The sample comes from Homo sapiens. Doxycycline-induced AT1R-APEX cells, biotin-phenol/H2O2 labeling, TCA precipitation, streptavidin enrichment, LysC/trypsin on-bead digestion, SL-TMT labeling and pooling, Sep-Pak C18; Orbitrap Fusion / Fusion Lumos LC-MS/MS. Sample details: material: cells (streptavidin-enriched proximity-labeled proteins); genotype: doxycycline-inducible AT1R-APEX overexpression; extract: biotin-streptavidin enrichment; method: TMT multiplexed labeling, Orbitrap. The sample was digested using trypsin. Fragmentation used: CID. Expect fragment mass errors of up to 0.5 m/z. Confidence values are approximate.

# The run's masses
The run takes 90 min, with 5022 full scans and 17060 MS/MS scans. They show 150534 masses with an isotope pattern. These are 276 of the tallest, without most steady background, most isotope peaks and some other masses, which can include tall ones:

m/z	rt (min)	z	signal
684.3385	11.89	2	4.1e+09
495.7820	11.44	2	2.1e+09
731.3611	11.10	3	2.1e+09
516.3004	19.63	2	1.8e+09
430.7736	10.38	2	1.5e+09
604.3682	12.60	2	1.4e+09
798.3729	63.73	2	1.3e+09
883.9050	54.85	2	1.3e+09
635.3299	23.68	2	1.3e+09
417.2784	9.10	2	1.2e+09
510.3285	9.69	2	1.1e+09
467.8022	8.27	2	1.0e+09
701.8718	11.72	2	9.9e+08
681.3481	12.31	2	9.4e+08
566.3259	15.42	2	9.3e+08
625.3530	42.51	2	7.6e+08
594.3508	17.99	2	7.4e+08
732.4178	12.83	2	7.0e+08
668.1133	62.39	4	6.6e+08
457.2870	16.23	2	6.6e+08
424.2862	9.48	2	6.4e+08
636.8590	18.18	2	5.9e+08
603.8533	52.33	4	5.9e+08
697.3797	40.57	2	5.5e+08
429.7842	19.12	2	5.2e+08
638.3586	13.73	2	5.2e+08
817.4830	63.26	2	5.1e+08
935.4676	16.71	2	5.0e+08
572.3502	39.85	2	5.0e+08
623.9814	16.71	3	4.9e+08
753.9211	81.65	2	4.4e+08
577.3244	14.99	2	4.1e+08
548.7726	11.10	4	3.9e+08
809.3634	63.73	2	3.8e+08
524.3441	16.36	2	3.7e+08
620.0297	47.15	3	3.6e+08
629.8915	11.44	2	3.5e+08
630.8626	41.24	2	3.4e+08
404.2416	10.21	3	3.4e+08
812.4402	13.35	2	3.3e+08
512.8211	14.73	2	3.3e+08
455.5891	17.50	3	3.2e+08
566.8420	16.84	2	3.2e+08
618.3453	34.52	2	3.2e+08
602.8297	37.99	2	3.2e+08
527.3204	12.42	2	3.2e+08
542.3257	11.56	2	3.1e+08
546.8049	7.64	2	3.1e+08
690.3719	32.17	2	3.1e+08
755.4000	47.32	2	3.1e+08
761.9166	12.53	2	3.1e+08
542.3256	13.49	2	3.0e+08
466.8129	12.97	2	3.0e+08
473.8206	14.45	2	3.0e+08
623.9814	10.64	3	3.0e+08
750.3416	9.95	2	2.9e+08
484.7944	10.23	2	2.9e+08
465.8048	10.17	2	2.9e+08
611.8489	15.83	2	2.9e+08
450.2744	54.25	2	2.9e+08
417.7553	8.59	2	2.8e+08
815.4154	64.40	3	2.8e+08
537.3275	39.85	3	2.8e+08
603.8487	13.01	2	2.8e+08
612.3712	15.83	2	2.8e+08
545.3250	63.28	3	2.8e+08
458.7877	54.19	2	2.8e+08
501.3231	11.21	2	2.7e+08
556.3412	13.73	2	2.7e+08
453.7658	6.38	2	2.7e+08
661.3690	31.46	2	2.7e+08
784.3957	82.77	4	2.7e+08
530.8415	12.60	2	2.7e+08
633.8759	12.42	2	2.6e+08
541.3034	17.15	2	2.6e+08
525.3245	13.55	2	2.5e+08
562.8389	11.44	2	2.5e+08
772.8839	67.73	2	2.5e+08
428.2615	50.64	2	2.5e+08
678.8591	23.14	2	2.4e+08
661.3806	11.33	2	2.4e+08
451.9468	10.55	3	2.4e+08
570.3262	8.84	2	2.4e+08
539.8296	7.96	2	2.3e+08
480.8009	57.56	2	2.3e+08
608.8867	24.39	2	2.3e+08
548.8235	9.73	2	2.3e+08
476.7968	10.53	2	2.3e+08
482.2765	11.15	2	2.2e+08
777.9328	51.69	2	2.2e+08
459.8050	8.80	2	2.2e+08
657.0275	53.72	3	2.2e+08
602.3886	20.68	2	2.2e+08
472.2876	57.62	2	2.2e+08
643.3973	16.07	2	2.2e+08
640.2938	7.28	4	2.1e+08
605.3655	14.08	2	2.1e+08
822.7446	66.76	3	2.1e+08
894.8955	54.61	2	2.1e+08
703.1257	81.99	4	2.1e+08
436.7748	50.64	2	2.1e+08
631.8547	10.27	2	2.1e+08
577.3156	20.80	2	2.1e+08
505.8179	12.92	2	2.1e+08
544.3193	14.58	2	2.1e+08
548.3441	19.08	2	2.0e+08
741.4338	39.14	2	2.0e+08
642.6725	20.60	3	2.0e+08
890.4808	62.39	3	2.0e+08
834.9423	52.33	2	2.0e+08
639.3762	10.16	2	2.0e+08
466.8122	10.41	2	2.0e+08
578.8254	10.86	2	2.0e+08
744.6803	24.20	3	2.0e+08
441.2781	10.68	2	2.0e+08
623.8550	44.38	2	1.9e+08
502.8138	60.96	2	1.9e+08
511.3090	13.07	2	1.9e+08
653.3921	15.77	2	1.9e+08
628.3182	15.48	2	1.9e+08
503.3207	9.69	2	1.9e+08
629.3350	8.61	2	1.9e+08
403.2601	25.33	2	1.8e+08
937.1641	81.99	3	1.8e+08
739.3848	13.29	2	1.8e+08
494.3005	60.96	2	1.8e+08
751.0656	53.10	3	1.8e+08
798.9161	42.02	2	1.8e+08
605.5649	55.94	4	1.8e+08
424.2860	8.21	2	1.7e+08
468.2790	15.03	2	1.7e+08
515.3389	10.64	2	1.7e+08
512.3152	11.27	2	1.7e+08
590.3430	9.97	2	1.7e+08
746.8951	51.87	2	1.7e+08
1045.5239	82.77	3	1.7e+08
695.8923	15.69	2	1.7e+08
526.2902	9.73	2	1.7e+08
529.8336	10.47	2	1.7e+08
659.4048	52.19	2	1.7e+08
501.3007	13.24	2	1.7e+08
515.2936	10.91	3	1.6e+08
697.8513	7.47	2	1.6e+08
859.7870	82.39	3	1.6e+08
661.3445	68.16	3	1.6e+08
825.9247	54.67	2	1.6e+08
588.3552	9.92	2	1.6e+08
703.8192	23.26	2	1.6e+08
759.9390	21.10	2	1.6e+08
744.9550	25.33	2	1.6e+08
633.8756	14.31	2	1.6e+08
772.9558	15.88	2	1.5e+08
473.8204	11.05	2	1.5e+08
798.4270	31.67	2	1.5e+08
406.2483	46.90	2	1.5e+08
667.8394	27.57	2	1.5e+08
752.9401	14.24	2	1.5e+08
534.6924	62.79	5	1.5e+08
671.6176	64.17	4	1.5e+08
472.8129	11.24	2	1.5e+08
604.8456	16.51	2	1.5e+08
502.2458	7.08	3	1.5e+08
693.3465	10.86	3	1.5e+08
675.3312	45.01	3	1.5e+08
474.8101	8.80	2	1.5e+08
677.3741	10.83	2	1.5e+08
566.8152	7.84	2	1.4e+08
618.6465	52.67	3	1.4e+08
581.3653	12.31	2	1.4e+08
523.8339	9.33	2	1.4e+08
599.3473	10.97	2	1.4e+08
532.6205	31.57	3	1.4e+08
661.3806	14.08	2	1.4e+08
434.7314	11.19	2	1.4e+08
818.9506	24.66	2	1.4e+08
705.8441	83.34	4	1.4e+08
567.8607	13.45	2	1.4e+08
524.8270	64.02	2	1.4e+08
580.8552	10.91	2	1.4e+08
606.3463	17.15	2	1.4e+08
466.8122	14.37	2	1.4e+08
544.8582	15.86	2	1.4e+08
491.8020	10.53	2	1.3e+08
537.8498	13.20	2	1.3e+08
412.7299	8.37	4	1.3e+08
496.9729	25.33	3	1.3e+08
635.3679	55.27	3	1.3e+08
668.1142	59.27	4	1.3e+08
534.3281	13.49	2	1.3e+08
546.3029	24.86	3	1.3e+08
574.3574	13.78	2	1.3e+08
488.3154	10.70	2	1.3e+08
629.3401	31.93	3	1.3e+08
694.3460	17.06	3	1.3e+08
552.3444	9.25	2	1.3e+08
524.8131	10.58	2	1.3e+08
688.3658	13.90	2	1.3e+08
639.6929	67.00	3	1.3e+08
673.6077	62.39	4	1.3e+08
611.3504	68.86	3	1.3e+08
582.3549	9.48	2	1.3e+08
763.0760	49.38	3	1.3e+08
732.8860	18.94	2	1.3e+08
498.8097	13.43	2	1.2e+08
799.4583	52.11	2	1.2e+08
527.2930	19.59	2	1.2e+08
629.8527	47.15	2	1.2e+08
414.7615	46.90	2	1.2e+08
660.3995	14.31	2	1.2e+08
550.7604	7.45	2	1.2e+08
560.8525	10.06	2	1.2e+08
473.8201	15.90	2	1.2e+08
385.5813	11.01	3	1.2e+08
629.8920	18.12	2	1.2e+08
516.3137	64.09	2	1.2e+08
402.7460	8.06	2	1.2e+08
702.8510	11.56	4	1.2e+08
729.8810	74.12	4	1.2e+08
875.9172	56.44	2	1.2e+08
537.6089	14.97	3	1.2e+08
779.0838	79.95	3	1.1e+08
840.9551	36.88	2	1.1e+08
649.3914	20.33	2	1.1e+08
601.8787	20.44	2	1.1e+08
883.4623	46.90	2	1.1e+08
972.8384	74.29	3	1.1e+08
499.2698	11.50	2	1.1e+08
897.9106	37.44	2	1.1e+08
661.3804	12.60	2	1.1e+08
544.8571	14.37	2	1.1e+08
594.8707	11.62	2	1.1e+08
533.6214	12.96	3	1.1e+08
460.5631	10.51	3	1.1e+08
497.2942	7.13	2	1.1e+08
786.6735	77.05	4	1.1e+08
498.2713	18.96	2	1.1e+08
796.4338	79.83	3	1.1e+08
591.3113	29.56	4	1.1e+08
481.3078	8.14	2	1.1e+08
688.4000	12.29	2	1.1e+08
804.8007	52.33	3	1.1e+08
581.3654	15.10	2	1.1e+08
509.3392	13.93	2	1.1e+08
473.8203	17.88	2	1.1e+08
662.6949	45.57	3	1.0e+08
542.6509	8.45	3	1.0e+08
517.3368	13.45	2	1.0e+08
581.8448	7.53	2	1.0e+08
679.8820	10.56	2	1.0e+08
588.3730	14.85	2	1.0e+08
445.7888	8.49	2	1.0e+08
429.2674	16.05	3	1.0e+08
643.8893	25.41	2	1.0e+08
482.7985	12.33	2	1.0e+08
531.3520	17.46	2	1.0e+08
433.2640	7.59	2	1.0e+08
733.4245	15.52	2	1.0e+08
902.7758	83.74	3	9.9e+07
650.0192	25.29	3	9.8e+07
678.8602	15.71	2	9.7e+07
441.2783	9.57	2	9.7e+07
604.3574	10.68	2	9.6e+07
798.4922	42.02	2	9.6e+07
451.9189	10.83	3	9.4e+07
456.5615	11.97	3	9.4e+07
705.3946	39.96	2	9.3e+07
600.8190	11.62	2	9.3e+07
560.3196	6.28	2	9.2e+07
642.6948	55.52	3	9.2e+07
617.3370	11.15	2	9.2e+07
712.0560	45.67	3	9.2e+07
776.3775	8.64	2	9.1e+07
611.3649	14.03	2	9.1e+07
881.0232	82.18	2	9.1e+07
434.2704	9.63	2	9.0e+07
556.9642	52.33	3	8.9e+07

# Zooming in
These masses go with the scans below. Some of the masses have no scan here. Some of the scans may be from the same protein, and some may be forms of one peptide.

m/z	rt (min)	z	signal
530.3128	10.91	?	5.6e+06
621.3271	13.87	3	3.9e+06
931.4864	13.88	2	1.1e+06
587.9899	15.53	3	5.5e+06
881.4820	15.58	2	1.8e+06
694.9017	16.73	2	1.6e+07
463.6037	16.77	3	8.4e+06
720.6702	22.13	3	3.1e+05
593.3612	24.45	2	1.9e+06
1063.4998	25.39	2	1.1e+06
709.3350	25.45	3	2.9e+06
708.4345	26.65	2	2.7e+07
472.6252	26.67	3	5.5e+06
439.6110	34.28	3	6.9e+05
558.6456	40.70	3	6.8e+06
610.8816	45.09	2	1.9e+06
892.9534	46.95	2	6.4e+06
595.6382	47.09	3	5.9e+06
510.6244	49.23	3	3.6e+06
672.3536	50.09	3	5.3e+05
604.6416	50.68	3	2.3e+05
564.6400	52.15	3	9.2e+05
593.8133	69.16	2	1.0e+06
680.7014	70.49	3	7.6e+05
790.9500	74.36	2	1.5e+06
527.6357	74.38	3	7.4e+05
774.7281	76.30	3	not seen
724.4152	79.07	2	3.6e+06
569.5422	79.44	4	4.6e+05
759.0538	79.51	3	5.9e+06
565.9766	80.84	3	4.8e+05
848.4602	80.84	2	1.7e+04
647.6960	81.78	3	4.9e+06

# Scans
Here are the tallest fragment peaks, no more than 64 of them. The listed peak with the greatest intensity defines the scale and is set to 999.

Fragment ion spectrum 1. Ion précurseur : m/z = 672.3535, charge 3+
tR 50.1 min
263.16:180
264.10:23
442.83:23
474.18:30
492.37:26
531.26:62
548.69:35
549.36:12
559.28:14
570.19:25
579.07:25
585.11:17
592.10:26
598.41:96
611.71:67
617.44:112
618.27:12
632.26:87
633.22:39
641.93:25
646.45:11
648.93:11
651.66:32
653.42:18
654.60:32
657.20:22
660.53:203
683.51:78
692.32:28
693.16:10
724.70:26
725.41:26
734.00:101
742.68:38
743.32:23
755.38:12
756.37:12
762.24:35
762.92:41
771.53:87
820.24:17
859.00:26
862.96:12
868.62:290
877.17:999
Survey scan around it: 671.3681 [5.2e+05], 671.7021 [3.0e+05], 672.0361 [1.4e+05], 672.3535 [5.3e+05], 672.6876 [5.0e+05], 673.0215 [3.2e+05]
Assignments: 263.16 -> y2; 442.83 -> b5(2+); 474.18 -> y4; 492.37 -> b6(2+); 531.26 -> y5; 598.41 -> b8(2+); 632.26 -> y6; 633.22 -> y6+i; 641.93 -> b9(2+); 692.32 -> b10(2+); 734.00 -> b11-H2O(2+); 771.53 -> b12(2+); 877.17 -> b14(2+)
Best candidate: [TMT6plex]-EYQPHVIVSTTGPNPF [0.99]
From: Alpha-adducin (ADD1, P35611)

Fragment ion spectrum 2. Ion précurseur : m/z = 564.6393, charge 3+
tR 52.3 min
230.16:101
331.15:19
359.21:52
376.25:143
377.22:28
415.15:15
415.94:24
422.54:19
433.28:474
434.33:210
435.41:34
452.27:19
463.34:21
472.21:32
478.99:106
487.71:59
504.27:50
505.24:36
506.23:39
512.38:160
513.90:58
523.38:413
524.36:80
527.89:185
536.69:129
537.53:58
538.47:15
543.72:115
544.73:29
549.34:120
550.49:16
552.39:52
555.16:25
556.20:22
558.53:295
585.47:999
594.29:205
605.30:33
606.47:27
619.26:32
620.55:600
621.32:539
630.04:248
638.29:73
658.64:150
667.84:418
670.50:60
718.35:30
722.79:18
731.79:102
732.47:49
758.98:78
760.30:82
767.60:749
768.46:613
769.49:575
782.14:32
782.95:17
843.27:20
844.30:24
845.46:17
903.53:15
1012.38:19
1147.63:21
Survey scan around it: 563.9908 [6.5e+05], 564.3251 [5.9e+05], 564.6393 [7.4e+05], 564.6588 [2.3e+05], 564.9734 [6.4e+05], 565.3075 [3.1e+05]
Assignments: 376.25 -> y1; 377.22 -> y1+i; 478.99 -> y7-H2O(2+); 487.71 -> y7(2+); 523.38 -> y2; 524.36 -> y2+i; 527.89 -> b8(2+); 585.47 -> b9(2+); 594.29 -> y9(2+); 619.26 -> b3; 638.29 -> y3; 658.64 -> y10-H2O(2+) or b10(2+); 667.84 -> y10(2+); 718.35 -> b4
Best candidate: [TMT6plex]-EFLVAGGEDFK[TMT6plex] with a sodium ion in place of a proton (+21.982 Da); the site is not settled [0.90]
From: Serine-threonine kinase receptor-associated protein (STRAP, Q9Y3F4)

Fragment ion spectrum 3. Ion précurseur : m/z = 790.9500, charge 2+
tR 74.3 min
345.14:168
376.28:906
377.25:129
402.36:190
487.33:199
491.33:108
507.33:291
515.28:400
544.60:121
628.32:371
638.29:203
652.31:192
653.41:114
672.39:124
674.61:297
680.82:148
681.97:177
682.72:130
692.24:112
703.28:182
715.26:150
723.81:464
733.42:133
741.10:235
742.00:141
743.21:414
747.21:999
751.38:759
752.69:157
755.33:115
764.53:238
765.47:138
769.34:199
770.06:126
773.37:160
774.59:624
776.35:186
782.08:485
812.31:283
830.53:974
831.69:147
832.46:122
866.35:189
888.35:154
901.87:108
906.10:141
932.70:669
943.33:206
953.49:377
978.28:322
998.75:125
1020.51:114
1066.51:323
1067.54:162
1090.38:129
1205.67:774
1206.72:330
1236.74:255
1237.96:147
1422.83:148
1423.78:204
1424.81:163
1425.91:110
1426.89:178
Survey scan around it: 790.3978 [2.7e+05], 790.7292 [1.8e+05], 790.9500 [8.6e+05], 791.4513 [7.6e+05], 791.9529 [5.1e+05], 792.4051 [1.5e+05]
Assignments: 345.14 -> b1; 376.28 -> y1; 377.25 -> y1+i; 402.36 -> b2; 487.33 -> a3; 491.33 -> y2; 515.28 -> b3; 628.32 -> b4; 638.29 -> y3; 715.26 -> b5; 733.42 -> y4-H2O; 751.38 -> y4; 782.08 -> precursor-H2O(2+); 812.31 -> b6-H2O; 830.53 -> b6; 831.69 -> b6+i; 866.35 -> y5; 943.33 -> b7; 953.49 -> y6; 1066.51 -> y7; 1067.54 -> y7+i; 1090.38 -> b8; 1205.67 -> b9; 1206.72 -> b9+i; 1236.74 -> y9
Best candidate: [TMT6plex]-DGIISDIFDK[TMT6plex] [0.99]
From: Interferon-induced, double-stranded RNA-activated protein kinase (EIF2AK2, P19525)

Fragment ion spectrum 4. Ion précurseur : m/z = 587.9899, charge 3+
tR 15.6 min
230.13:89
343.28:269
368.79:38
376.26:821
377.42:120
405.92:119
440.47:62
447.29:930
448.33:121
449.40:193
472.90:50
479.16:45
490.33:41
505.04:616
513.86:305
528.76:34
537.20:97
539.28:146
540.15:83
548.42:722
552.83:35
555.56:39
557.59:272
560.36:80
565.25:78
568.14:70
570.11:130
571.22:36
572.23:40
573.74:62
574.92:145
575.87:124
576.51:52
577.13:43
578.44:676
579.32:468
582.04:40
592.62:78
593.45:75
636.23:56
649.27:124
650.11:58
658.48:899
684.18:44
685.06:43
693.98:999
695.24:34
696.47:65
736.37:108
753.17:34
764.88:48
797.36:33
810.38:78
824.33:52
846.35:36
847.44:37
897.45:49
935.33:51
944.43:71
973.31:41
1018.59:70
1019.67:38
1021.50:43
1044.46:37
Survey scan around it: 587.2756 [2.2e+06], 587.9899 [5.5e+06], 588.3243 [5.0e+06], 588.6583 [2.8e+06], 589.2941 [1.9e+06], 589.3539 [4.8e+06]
Assignments: 343.28 -> b1; 376.26 -> y1; 377.42 -> y1+i; 405.92 -> b5(2+); 447.29 -> y2; 448.33 -> y2+i; 449.40 -> b6(2+); 505.04 -> b7-H2O(2+); 513.86 -> b7(2+); 548.42 -> b8-H2O(2+); 557.59 -> b8(2+); 560.36 -> y3-H2O; 578.44 -> y3; 649.27 -> y4 or b10-H2O(2+); 658.48 -> b10(2+); 693.98 -> b11(2+); 696.47 -> b4; 736.37 -> y5; 810.38 -> b5; 847.44 -> y6-H2O; 897.45 -> b6
Best candidate: [TMT6plex]-IPQQNSESAMAK[TMT6plex] [0.99]
From: Polyadenylate-binding protein-interacting protein 1 (PAIP1, Q9H074)

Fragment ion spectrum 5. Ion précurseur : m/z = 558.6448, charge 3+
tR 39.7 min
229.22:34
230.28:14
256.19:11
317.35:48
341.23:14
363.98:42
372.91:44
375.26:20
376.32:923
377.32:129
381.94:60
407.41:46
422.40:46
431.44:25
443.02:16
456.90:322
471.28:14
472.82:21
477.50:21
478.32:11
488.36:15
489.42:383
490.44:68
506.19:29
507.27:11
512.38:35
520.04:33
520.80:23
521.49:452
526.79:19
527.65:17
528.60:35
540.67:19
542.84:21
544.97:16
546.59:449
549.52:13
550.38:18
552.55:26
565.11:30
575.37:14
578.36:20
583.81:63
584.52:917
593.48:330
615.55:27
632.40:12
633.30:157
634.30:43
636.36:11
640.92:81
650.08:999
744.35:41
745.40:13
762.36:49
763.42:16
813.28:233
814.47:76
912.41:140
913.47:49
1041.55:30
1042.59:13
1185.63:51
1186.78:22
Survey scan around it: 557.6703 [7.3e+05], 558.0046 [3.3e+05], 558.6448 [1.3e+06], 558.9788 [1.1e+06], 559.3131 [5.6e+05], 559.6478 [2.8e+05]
Assignments: 317.35 -> y4(2+); 376.32 -> y1; 377.32 -> y1+i; 381.94 -> y5(2+); 407.41 -> b5(2+); 431.44 -> y6(2+); 456.90 -> b6(2+); 489.42 -> y2; 490.44 -> y2+i; 506.19 -> b2; 507.27 -> b2+i; 512.38 -> b7-H2O(2+); 521.49 -> b7(2+); 546.59 -> y3; 584.52 -> b9-H2O(2+) or y9(2+); 593.48 -> b9(2+) or b3; 633.30 -> y4; 634.30 -> y4+i; 640.92 -> b10-H2O(2+); 650.08 -> b10(2+); 762.36 -> y5; 763.42 -> y5+i; 813.28 -> b5; 814.47 -> b5+i; 912.41 -> b6; 913.47 -> b6+i; 1041.55 -> b7; 1042.59 -> b7+i; 1185.63 -> b9; 1186.78 -> b9+i
Best candidate: [TMT6plex]-EFSGYVESGLK[TMT6plex] [0.99]
From: Annexin A7 (ANXA7, P20073)

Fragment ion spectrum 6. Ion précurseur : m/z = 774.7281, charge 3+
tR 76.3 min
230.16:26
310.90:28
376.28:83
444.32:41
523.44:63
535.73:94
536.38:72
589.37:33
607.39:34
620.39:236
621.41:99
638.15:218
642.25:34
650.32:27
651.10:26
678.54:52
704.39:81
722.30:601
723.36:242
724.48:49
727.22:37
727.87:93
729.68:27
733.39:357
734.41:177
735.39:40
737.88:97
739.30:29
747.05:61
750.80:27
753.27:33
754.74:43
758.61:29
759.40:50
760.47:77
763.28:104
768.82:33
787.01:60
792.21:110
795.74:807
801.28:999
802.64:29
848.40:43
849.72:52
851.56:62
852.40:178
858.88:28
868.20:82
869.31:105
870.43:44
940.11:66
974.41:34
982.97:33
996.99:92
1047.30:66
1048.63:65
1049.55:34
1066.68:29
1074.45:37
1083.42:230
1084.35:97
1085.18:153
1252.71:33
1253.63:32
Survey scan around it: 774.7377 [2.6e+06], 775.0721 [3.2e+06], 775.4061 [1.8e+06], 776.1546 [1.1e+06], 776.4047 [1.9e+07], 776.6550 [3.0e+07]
Assignments: 376.28 -> y1; 444.32 -> b2; 523.44 -> y2; 535.73 -> y7(2+); 589.37 -> b3-H2O; 607.39 -> b3; 620.39 -> y3; 621.41 -> y3+i; 650.32 -> y9(2+); 704.39 -> b4-H2O; 722.30 -> b4; 723.36 -> b4+i; 733.39 -> y4; 734.41 -> y4+i; 792.21 -> y12-H2O(2+) or y12-NH3(2+); 795.74 -> b12(2+); 801.28 -> y12(2+); 869.31 -> b5; 940.11 -> y14(2+); 1252.71 -> b9; 1253.63 -> b9+i
Best candidate: [TMT6plex]-TLYDFPGNDAEDLPFK[TMT6plex] + a sodium ion in place of a proton (+21.982 Da) (site open) [0.90]
From: Crk-like protein (CRKL, P46109)

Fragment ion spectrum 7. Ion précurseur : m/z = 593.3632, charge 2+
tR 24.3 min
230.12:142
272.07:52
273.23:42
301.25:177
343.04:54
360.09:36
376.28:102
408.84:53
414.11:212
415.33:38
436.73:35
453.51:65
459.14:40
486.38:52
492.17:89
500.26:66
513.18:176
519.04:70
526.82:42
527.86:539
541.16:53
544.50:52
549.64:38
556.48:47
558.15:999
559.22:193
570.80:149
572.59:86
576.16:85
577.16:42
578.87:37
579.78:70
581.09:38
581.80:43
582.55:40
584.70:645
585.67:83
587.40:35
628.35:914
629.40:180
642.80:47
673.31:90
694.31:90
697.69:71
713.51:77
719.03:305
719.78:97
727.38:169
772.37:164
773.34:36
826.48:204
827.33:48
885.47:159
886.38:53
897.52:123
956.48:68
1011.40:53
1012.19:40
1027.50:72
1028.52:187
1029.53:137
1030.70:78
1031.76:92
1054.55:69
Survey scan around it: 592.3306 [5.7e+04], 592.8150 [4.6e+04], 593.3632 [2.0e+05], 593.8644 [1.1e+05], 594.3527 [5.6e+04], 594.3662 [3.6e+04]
Assignments: 230.12 -> y4(2+); 272.07 -> y2-NH3; 301.25 -> b1; 343.04 -> y3-NH3; 360.09 -> y3; 414.11 -> b2; 459.14 -> y4; 513.18 -> b3; 541.16 -> y5-NH3; 558.15 -> y5; 559.22 -> y5+i; 584.70 -> precursor-H2O(2+); 628.35 -> b4; 629.40 -> b4+i; 673.31 -> y6; 727.38 -> b5; 772.37 -> y7; 773.34 -> y7+i; 826.48 -> b6; 827.33 -> b6+i; 885.47 -> y8; 886.38 -> y8+i; 897.52 -> b7
Best candidate: [TMT6plex]-AIVDVVANR [0.99]
From: Annexin A7 (ANXA7, P20073)

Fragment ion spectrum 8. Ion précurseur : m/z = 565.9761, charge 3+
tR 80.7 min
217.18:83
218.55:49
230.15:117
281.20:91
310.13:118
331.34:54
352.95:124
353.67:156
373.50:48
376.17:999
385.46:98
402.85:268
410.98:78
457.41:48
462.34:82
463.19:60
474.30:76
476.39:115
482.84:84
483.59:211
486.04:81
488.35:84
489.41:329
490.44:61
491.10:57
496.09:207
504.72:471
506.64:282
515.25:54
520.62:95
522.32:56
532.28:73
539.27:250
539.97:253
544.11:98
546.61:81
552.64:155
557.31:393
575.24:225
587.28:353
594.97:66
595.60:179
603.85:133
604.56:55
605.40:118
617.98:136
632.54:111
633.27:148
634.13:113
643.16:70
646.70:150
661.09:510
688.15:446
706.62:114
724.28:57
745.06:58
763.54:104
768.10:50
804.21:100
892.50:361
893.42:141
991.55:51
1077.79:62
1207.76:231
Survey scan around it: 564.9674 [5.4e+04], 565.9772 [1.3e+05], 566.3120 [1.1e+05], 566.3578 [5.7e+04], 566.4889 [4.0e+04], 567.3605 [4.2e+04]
Assignments: 373.50 -> b7(2+); 376.17 -> y1; 402.85 -> y5(2+); 462.34 -> b4; 476.39 -> y6(2+); 489.41 -> y2; 490.44 -> y2+i; 496.09 -> y7-H2O(2+) or b9(2+); 504.72 -> y7(2+); 557.31 -> b5-H2O; 575.24 -> b5; 587.28 -> y3-NH3; 617.98 -> y9(2+); 661.09 -> b12(2+); 688.15 -> b6; 892.50 -> b8; 893.42 -> b8+i; 991.55 -> b9; 1207.76 -> b11
Best candidate: TEC[Carbamidomethyl]ALLGFVTDLK[TMT6plex] [0.99]
From: Plasma membrane calcium-transporting ATPase 4 (ATP2B4, P23634)

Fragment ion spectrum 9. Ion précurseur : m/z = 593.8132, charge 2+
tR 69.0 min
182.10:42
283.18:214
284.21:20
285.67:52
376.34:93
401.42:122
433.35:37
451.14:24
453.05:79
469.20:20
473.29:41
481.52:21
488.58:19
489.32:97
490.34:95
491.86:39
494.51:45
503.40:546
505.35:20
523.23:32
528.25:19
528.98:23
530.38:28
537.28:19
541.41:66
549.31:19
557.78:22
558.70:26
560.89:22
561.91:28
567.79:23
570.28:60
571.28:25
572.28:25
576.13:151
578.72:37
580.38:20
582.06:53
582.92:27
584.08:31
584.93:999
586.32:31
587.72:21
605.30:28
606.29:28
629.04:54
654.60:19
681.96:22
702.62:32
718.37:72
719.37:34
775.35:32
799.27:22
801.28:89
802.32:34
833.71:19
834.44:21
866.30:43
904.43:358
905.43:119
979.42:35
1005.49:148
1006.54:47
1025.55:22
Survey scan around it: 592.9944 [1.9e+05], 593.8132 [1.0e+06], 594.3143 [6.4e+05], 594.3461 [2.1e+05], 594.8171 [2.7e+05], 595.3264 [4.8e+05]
Assignments: 182.10 -> y1; 283.18 -> y2; 451.14 -> y4-H2O; 584.93 -> precursor-H2O(2+); 605.30 -> b3; 718.37 -> b4; 719.37 -> b4+i; 775.35 -> b5; 904.43 -> b6; 905.43 -> b6+i; 1005.49 -> b7; 1006.54 -> b7+i
Best candidate: [TMT6plex]-LFDLGETY [0.98]
From: Sodium bicarbonate cotransporter 3 (SLC4A7, Q9Y6M7)

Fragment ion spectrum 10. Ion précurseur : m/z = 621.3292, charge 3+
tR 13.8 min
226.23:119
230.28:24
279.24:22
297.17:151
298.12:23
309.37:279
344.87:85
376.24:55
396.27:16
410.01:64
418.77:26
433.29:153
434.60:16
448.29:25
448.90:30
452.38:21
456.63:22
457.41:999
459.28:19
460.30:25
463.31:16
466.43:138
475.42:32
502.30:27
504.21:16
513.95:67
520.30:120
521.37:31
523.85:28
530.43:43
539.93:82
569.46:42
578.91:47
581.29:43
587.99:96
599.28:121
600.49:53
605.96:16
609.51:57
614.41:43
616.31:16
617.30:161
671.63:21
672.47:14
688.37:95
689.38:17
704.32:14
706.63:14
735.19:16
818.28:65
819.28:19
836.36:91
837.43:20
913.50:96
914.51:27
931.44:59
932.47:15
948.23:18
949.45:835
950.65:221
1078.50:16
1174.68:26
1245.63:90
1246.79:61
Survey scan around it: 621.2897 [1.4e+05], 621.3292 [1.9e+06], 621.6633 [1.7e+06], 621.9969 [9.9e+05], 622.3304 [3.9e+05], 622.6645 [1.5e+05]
Assignments: 309.37 -> y4(2+); 344.87 -> y5(2+); 376.24 -> y1; 433.29 -> y2; 448.29 -> y7-H2O(2+); 457.41 -> y7(2+); 466.43 -> b6-H2O(2+); 475.42 -> b6(2+); 502.30 -> y3-H2O; 513.95 -> y8(2+); 520.30 -> y3; 521.37 -> y3+i; 523.85 -> b7(2+); 578.91 -> b8-H2O(2+); 587.99 -> b8(2+); 599.28 -> y4-H2O; 614.41 -> b9-H2O(2+); 617.30 -> y4; 688.37 -> y5; 689.38 -> y5+i; 818.28 -> b5-H2O; 819.28 -> b5-H2O+i; 836.36 -> b5; 837.43 -> b5+i; 913.50 -> y7; 914.51 -> y7+i; 931.44 -> b6-H2O; 932.47 -> b6-H2O+i; 949.45 -> b6; 950.65 -> b6+i; 1174.68 -> b8; 1245.63 -> b9; 1246.79 -> b9+i
Best candidate: [TMT6plex]-QC[Carbamidomethyl]C[Carbamidomethyl]GTLPQAPSGK[TMT6plex] [0.99]
From: Proton-coupled zinc antiporter SLC30A1 (SLC30A1, Q9Y6M5)

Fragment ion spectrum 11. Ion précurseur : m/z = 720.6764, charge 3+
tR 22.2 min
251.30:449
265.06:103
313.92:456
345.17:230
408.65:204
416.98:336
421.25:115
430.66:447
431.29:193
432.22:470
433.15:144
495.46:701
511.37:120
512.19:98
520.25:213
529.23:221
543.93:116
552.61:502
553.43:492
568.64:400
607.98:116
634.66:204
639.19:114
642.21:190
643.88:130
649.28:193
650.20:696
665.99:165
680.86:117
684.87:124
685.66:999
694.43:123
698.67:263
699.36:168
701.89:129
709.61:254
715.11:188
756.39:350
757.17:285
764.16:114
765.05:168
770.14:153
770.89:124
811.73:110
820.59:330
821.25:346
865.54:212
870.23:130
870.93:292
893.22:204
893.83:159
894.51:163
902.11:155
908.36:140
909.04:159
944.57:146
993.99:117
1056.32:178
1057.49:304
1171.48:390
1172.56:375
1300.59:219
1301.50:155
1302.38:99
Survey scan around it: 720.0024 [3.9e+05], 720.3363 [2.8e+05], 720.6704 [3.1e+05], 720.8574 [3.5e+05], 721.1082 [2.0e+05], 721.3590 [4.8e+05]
Assignments: 345.17 -> b1; 421.25 -> y3; 430.66 -> b6(2+); 432.22 -> b2; 433.15 -> b2+i; 495.46 -> b7(2+); 520.25 -> y4; 529.23 -> b3; 552.61 -> b8(2+); 649.28 -> y5; 698.67 -> b10(2+); 756.39 -> b11(2+); 821.25 -> b12(2+); 870.23 -> b13(2+); 908.36 -> y15(2+); 1171.48 -> y9; 1300.59 -> y10; 1301.50 -> y10+i
Best candidate: [TMT6plex]-DSPPPHEDYEDEVFVR [0.99]
From: Protein Shroom3 (SHROOM3, Q8TF72)

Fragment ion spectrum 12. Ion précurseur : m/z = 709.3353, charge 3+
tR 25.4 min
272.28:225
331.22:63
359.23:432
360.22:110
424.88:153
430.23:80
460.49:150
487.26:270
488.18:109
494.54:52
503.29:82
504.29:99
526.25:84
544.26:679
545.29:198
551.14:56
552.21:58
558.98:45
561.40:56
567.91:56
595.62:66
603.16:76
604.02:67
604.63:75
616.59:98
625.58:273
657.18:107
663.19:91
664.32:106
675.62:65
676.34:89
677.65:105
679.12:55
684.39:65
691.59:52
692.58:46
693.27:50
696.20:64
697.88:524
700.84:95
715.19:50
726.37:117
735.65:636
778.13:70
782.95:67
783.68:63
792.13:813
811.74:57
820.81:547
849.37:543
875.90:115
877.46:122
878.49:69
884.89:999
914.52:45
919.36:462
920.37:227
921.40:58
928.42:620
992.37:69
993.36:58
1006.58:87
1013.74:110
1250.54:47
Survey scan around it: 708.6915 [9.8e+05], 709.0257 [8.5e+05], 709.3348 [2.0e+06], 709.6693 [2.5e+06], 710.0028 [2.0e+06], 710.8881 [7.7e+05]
Assignments: 272.28 -> y2; 359.23 -> y3; 360.22 -> y3+i; 424.88 -> b5(2+); 430.23 -> y4; 487.26 -> y5; 488.18 -> y5+i; 503.29 -> b2; 526.25 -> y6-H2O; 544.26 -> y6; 545.29 -> y6+i; 625.58 -> b9(2+); 663.19 -> b3; 697.88 -> b10-H2O(2+); 726.37 -> b11-H2O(2+); 735.65 -> b11(2+); 782.95 -> b12-H2O(2+); 792.13 -> b12(2+); 820.81 -> b13(2+); 849.37 -> b14(2+); 875.90 -> b15-H2O(2+) or b15-NH3(2+); 877.46 -> y9; 878.49 -> y9+i; 884.89 -> b15(2+); 919.36 -> b6; 920.37 -> b6+i; 992.37 -> y10; 1006.58 -> b7
Best candidate: [TMT6plex]-SWC[Carbamidomethyl]QGASQDYGLGGASPR [0.99]
From: 182 kDa tankyrase-1-binding protein (TNKS1BP1, Q9C0C2)

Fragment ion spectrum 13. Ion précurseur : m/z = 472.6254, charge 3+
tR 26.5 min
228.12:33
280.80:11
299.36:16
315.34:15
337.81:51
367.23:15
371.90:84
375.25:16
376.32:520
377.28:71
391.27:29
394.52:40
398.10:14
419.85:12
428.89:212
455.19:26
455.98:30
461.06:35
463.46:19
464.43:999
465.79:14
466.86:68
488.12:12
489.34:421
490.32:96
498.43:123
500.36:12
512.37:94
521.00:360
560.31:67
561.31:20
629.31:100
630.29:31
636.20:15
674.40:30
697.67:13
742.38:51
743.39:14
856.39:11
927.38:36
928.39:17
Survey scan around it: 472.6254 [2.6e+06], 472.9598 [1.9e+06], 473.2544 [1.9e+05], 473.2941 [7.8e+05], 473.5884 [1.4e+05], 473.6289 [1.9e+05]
Assignments: 337.81 -> y4(2+); 371.90 -> b5(2+); 376.32 -> y1; 377.28 -> y1+i; 394.52 -> y5(2+); 428.89 -> b6(2+); 455.19 -> b7-H2O(2+); 464.43 -> b7(2+); 489.34 -> y2; 490.32 -> y2+i; 521.00 -> b8(2+); 560.31 -> y3; 561.31 -> y3+i; 629.31 -> b4; 630.29 -> b4+i; 674.40 -> y4; 742.38 -> b5; 743.39 -> b5+i; 856.39 -> b6; 927.38 -> b7; 928.39 -> b7+i
Best candidate: [TMT6plex]-AQAELNALK[TMT6plex] [0.99]
From: Tumor susceptibility gene 101 protein (TSG101, Q99816)

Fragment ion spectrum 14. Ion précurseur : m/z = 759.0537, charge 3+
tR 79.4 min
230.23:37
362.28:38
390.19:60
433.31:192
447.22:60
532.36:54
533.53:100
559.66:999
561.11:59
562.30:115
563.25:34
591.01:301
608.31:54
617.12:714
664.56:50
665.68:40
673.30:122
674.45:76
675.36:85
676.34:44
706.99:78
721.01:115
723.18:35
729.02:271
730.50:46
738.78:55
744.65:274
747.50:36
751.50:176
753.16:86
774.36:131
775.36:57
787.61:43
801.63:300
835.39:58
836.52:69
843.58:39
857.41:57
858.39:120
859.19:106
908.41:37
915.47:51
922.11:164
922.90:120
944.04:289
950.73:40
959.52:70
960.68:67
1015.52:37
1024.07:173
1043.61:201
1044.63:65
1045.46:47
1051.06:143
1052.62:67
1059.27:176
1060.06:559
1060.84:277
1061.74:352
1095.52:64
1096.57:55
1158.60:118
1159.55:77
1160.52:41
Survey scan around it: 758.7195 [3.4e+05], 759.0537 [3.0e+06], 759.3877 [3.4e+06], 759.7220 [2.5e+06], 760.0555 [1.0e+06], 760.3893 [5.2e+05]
Assignments: 390.19 -> b1; 433.31 -> y2; 447.22 -> b2; 532.36 -> a3; 562.30 -> y3; 563.25 -> y3+i; 591.01 -> b9(2+); 617.12 -> y8(2+); 673.30 -> b4; 675.36 -> y4; 676.34 -> y4+i; 721.01 -> b11(2+); 751.50 -> y11(2+); 753.16 -> precursor-H2O(3+); 774.36 -> b5; 775.36 -> b5+i; 801.63 -> y12(2+); 835.39 -> y5; 857.41 -> b13(2+); 858.39 -> y13(2+); 922.11 -> b14(2+); 1043.61 -> b8; 1044.63 -> b8+i; 1095.52 -> y7; 1096.57 -> y7+i
Best candidate: [TMT6plex]-C[Carbamidomethyl]GILTPGDDFLC[Carbamidomethyl]LEGK[TMT6plex] with a sodium ion in place of a proton (+21.982 Da) (unlocalised) [0.90]
From: Plasma membrane calcium-transporting ATPase 4 (ATP2B4, P23634)

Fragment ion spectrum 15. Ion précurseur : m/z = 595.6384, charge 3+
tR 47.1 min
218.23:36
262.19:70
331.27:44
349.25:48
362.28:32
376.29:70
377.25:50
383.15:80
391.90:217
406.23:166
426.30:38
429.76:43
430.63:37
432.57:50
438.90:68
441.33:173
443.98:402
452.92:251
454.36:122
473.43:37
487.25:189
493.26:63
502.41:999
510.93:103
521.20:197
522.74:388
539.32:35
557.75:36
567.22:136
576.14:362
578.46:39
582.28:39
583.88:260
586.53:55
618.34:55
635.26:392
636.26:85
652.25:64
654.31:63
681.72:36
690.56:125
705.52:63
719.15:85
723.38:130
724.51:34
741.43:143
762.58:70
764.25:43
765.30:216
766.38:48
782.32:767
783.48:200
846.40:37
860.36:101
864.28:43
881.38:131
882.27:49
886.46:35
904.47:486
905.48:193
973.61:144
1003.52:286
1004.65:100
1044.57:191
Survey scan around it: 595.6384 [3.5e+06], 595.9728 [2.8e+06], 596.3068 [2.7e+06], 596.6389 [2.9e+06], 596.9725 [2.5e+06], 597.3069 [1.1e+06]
Assignments: 262.19 -> y2; 349.25 -> y3; 391.90 -> y7(2+); 406.23 -> y4; 426.30 -> b2; 441.33 -> y8(2+); 452.92 -> b6(2+); 493.26 -> b7-H2O(2+); 502.41 -> b7(2+); 521.20 -> y5; 522.74 -> y9(2+); 539.32 -> b3; 576.14 -> b8(2+); 635.26 -> y6; 636.26 -> y6+i; 654.31 -> b4; 690.56 -> b10(2+); 719.15 -> b11(2+); 723.38 -> b5-H2O; 724.51 -> b5-H2O+i; 741.43 -> b5; 765.30 -> y7-NH3; 766.38 -> y7-NH3+i; 782.32 -> y7; 783.48 -> y7+i; 881.38 -> y8; 882.27 -> y8+i; 886.46 -> b6-H2O; 904.47 -> b6; 905.48 -> b6+i; 1003.52 -> b7; 1004.65 -> b7+i; 1044.57 -> y9
Best candidate: [TMT6plex]-PVLDSYVFNDGSSR [0.99]
From: Tumor susceptibility gene 101 protein (TSG101, Q99816)

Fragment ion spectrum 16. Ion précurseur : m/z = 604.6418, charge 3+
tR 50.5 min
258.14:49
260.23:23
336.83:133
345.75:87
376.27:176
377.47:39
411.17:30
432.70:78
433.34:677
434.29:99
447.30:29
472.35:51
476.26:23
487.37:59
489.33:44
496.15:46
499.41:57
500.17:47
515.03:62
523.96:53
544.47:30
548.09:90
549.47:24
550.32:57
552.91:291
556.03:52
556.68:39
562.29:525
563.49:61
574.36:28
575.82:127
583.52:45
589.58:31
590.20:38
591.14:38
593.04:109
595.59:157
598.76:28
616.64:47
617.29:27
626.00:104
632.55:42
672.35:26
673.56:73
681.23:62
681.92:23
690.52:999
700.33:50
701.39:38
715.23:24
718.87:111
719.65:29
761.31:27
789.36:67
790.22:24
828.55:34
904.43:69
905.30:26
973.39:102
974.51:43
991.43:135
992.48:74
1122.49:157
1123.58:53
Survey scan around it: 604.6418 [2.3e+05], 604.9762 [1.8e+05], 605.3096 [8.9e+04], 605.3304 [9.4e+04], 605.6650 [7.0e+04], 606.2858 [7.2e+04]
Assignments: 345.75 -> y4(2+); 376.27 -> y1; 377.47 -> y1+i; 411.17 -> y5(2+); 433.34 -> y2; 434.29 -> y2+i; 472.35 -> b2; 552.91 -> b7-H2O(2+); 562.29 -> y3; 626.00 -> b8(2+); 672.35 -> y4-H2O; 690.52 -> b9(2+) or y4; 718.87 -> b10(2+); 789.36 -> b4; 790.22 -> b4+i; 904.43 -> b5; 905.30 -> b5+i; 973.39 -> b6-H2O; 974.51 -> b6-H2O+i; 991.43 -> b6; 992.48 -> b6+i; 1122.49 -> b7; 1123.58 -> b7+i
Best candidate: [TMT6plex]-IEMWDSMQEGK[TMT6plex] [0.99]
From: Selenoprotein S (SELENOS, Q9BQE4)

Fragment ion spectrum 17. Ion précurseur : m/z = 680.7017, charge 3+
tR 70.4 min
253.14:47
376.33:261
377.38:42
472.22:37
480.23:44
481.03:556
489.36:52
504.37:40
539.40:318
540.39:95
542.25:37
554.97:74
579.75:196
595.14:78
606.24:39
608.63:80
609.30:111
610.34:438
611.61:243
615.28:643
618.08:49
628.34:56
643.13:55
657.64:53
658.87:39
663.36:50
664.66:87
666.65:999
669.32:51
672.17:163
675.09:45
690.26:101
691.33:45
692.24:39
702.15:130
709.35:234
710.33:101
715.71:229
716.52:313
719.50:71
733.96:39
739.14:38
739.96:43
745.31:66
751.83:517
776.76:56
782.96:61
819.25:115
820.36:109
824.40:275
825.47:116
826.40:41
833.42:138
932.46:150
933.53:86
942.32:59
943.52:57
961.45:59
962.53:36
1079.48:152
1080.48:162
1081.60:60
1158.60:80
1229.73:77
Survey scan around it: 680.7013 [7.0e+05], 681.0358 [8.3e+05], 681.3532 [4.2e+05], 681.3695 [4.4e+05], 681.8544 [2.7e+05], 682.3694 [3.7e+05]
Assignments: 376.33 -> y1; 377.38 -> y1+i; 472.22 -> y6-H2O(2+); 481.03 -> y6(2+); 539.40 -> y2; 554.97 -> y7(2+); 609.30 -> b8(2+); 610.34 -> y3; 611.61 -> y8(2+); 666.65 -> b9(2+); 690.26 -> b4; 709.35 -> y4; 710.33 -> y4+i; 715.71 -> b10(2+); 751.83 -> b11(2+); 819.25 -> b5; 824.40 -> y5; 825.47 -> y5+i; 932.46 -> b6; 933.53 -> b6+i; 961.45 -> y6; 962.53 -> y6+i; 1079.48 -> b7
Best candidate: [TMT6plex]-LMTDEIFHDVAYK[TMT6plex] [0.98]
From: Sodium bicarbonate cotransporter 3 (SLC4A7, Q9Y6M7) (or a close relative)

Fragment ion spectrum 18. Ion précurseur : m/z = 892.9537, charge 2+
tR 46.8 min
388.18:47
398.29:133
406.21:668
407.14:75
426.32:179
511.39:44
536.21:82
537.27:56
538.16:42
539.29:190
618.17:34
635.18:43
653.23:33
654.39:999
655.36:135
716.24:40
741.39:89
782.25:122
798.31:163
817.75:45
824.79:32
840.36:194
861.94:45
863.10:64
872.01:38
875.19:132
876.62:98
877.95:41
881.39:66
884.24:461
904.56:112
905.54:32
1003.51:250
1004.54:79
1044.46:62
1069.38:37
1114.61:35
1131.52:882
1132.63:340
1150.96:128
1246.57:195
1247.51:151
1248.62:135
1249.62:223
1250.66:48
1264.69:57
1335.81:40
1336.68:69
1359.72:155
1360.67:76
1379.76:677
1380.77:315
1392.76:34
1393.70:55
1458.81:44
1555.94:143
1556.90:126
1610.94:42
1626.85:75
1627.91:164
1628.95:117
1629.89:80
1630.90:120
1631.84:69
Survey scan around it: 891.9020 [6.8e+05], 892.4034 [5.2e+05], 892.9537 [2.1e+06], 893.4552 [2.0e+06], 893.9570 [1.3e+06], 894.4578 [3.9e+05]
Same neutral mass as scan 15, in a different charge state and at about the same time. The peaks in common include that scan's b5, b6, b7, y4, y6, y7, y8 and y9.
Assignments: 388.18 -> y4-H2O; 398.29 -> a2; 406.21 -> y4; 407.14 -> y4+i; 426.32 -> b2; 511.39 -> a3; 539.29 -> b3; 618.17 -> y6-NH3; 635.18 -> y6; 654.39 -> b4; 655.36 -> b4+i; 741.39 -> b5; 782.25 -> y7; 876.62 -> a6; 881.39 -> y8; 884.24 -> precursor-H2O(2+); 904.56 -> b6; 905.54 -> b6+i; 1003.51 -> b7; 1004.54 -> b7+i; 1044.46 -> y9; 1114.61 -> y10-NH3; 1131.52 -> y10; 1132.63 -> y10+i; 1246.57 -> y11; 1247.51 -> y11+i; 1264.69 -> b9; 1359.72 -> y12; 1360.67 -> y12+i; 1379.76 -> b10; 1380.77 -> b10+i; 1458.81 -> y13; 1610.94 -> b13
Best candidate: [TMT6plex]-PVLDSYVFNDGSSR [0.99]
From: Tumor susceptibility gene 101 protein (TSG101, Q99816)

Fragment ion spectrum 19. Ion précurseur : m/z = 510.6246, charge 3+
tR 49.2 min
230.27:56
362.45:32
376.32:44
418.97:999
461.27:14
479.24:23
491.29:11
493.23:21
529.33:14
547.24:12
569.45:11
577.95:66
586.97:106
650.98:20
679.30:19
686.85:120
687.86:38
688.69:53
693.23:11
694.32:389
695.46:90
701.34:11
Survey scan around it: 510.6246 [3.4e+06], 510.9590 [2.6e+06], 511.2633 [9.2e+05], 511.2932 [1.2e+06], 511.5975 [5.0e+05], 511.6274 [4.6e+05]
Assignments: 362.45 -> y4(2+); 376.32 -> y1; 418.97 -> y5(2+); 577.95 -> b8(2+); 694.32 -> b4; 695.46 -> b4+i
Best candidate: [TMT6plex]-YSVDIPLDK[TMT6plex] + a sodium ion in place of a proton (+21.982 Da) (site open) [0.85]
From: Large ribosomal subunit protein eL27 (RPL27, P61353)

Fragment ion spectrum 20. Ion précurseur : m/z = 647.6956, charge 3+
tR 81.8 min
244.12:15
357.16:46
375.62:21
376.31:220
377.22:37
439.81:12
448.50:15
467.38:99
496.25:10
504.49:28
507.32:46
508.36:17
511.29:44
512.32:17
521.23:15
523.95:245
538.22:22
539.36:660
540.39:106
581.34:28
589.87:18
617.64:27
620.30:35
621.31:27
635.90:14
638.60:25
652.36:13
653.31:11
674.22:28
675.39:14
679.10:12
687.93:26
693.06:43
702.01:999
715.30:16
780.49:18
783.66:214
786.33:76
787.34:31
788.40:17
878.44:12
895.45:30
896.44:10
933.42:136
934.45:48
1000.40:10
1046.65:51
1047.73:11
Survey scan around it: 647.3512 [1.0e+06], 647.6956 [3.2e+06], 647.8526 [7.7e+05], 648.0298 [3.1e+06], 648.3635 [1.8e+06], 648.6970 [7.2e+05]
Assignments: 376.31 -> y1; 377.22 -> y1+i; 467.38 -> b6(2+); 523.95 -> b7(2+); 539.36 -> y2; 540.39 -> y2+i; 581.34 -> b8(2+); 693.06 -> b10-H2O(2+); 702.01 -> b10(2+); 783.66 -> b11(2+) or y11-NH3(2+); 786.33 -> b5; 787.34 -> b5+i; 895.45 -> y5; 896.44 -> y5+i; 933.42 -> b6; 934.45 -> b6+i; 1046.65 -> b7; 1047.73 -> b7+i
Best candidate: [TMT6plex]-EQLDAFIDQLYK[TMT6plex] [0.99]
From: Protein-lysine N-trimethyltransferase SMYD5 (SMYD5, Q6GMV2)

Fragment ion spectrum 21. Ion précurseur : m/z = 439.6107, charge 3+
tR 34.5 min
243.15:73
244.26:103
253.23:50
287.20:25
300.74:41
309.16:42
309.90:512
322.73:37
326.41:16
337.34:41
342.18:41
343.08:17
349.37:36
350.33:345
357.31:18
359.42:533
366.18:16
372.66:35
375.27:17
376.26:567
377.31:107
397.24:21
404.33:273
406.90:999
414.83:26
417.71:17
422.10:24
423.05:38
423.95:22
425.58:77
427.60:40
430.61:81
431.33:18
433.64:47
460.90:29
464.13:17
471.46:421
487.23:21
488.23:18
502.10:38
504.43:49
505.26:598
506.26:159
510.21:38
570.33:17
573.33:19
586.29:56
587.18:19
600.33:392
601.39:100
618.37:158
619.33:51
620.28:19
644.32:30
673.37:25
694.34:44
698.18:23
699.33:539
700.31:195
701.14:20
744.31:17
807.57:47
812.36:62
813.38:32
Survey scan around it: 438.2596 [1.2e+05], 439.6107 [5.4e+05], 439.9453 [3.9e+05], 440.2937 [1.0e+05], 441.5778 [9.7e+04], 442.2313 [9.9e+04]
Assignments: 309.90 -> y3(2+); 350.33 -> b5(2+); 359.42 -> y4(2+); 376.26 -> y1; 377.31 -> y1+i; 406.90 -> b6(2+); 471.46 -> b7(2+); 487.23 -> y2-H2O; 505.26 -> y2; 506.26 -> y2+i; 600.33 -> b4; 601.39 -> b4+i; 618.37 -> y3; 619.33 -> y3+i; 699.33 -> b5; 700.31 -> b5+i
Best candidate: [TMT6plex]-VDGVVLEK[TMT6plex] [0.95]
From: Prostaglandin F2 receptor negative regulator (PTGFRN, Q9P2B2)

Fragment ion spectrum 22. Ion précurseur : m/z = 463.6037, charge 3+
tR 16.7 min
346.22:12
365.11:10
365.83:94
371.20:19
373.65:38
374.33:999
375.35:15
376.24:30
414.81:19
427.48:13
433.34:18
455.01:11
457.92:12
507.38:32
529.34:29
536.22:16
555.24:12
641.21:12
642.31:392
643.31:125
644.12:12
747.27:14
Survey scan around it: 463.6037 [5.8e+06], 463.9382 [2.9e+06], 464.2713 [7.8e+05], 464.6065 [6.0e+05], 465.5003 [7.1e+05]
Assignments: 365.83 -> y4-NH3(2+); 374.33 -> y4(2+); 376.24 -> y1; 507.38 -> b7(2+); 529.34 -> b3; 642.31 -> b4; 643.31 -> b4+i
Best candidate: [TMT6plex]-VEAIPNC[Carbamidomethyl]K[TMT6plex] [0.99]
From: Neutral amino acid transporter A (SLC1A4, P43007)

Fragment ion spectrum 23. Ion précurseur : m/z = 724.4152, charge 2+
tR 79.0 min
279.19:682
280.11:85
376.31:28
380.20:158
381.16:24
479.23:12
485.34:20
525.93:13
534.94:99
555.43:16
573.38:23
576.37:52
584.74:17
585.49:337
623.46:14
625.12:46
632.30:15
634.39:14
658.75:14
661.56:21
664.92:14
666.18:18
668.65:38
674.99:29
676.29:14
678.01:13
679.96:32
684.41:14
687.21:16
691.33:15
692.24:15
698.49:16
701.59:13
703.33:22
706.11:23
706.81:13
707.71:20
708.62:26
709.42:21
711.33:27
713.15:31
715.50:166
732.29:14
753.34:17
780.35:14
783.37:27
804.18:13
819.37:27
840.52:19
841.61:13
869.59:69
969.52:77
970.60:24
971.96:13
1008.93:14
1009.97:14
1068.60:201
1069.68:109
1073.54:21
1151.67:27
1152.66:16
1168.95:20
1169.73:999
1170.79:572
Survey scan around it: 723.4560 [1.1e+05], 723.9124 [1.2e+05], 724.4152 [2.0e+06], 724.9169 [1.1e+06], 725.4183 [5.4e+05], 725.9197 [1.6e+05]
Assignments: 279.19 -> y2; 380.20 -> y3; 381.16 -> y3+i; 668.65 -> b4; 715.50 -> precursor-H2O(2+); 783.37 -> b5; 969.52 -> b7; 970.60 -> b7+i; 1068.60 -> b8; 1069.68 -> b8+i; 1151.67 -> b9-H2O; 1152.66 -> b9-H2O+i; 1169.73 -> b9; 1170.79 -> b9+i
Best candidate: [TMT6plex]-VLLLDGEVTPY [0.99]
From: Plasma membrane calcium-transporting ATPase 4 (ATP2B4, P23634)

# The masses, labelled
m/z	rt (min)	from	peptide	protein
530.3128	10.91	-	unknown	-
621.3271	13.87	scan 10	[TMT6plex]-QC[Carbamidomethyl]C[Carbamidomethyl]GTLPQAPSGK[TMT6plex]	SLC30A1
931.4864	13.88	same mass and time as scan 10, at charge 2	[TMT6plex]-QC[Carbamidomethyl]C[Carbamidomethyl]GTLPQAPSGK[TMT6plex]	SLC30A1
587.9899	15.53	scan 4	[TMT6plex]-IPQQNSESAMAK[TMT6plex]	PAIP1
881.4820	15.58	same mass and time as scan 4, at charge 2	[TMT6plex]-IPQQNSESAMAK[TMT6plex]	PAIP1
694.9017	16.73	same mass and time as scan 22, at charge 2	[TMT6plex]-VEAIPNC[Carbamidomethyl]K[TMT6plex]	SLC1A4
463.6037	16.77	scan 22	[TMT6plex]-VEAIPNC[Carbamidomethyl]K[TMT6plex]	SLC1A4
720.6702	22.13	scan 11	[TMT6plex]-DSPPPHEDYEDEVFVR	SHROOM3
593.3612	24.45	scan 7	[TMT6plex]-AIVDVVANR	ANXA7
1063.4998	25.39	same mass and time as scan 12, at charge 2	[TMT6plex]-SWC[Carbamidomethyl]QGASQDYGLGGASPR	TNKS1BP1
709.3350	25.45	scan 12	[TMT6plex]-SWC[Carbamidomethyl]QGASQDYGLGGASPR	TNKS1BP1
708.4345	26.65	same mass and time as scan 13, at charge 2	[TMT6plex]-AQAELNALK[TMT6plex]	TSG101
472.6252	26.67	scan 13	[TMT6plex]-AQAELNALK[TMT6plex]	TSG101
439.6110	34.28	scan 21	[TMT6plex]-VDGVVLEK[TMT6plex]	PTGFRN
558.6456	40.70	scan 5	[TMT6plex]-EFSGYVESGLK[TMT6plex]	ANXA7
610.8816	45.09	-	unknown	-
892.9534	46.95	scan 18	[TMT6plex]-PVLDSYVFNDGSSR	TSG101
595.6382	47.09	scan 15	[TMT6plex]-PVLDSYVFNDGSSR	TSG101
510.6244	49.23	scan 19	[TMT6plex]-YSVDIPLDK[TMT6plex] with a sodium ion in place of a proton (+21.982 Da); the site is not settled	RPL27
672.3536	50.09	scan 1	[TMT6plex]-EYQPHVIVSTTGPNPF	ADD1
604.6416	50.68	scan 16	[TMT6plex]-IEMWDSMQEGK[TMT6plex]	SELENOS
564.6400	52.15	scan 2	[TMT6plex]-EFLVAGGEDFK[TMT6plex] + a sodium ion in place of a proton (+21.982 Da) (site open)	STRAP
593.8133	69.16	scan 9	[TMT6plex]-LFDLGETY	SLC4A7
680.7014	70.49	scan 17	[TMT6plex]-LMTDEIFHDVAYK[TMT6plex]	SLC4A7 (or a close relative)
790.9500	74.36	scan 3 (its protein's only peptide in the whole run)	[TMT6plex]-DGIISDIFDK[TMT6plex]	EIF2AK2 (rests on one peptide)
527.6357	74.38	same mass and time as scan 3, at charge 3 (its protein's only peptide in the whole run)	[TMT6plex]-DGIISDIFDK[TMT6plex]	EIF2AK2 (rests on one peptide)
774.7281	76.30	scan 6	[TMT6plex]-TLYDFPGNDAEDLPFK[TMT6plex] plus a sodium ion in place of a proton (+21.982 Da), site not determined	CRKL
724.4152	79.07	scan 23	[TMT6plex]-VLLLDGEVTPY	ATP2B4
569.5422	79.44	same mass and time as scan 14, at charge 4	[TMT6plex]-C[Carbamidomethyl]GILTPGDDFLC[Carbamidomethyl]LEGK[TMT6plex] and a sodium ion in place of a proton (+21.982 Da), position not fixed by the fragments	ATP2B4
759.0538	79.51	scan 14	[TMT6plex]-C[Carbamidomethyl]GILTPGDDFLC[Carbamidomethyl]LEGK[TMT6plex] with a sodium ion in place of a proton (+21.982 Da) (unlocalised)	ATP2B4
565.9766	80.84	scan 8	TEC[Carbamidomethyl]ALLGFVTDLK[TMT6plex]	ATP2B4
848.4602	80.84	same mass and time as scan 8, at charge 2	TEC[Carbamidomethyl]ALLGFVTDLK[TMT6plex]	ATP2B4
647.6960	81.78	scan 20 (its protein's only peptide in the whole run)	[TMT6plex]-EQLDAFIDQLYK[TMT6plex]	SMYD5 (rests on one peptide)

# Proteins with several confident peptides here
- Scans 5 and 7: 2 peptides of Annexin A7 (ANXA7, P20073). These scans cover residues 207-215 and 398-408 of its 488 residues.
- Scans 8, 14 and 23: 3 peptides of Plasma membrane calcium-transporting ATPase 4 (ATP2B4, P23634). These scans cover residues 535-547, 710-725 and 1202-1212 of its 1241 residues.
- Scans 9 and 17: 2 peptides of Sodium bicarbonate cotransporter 3 (SLC4A7, Q9Y6M7). These scans cover residues 491-503 and 743-750 of its 1214 residues. 1 of the peptides could also come from a close relative.
- Scans 13, 15 and 18: 2 peptides of Tumor susceptibility gene 101 protein (TSG101, Q99816). These scans cover residues 37-50 and 249-257 of its 390 residues.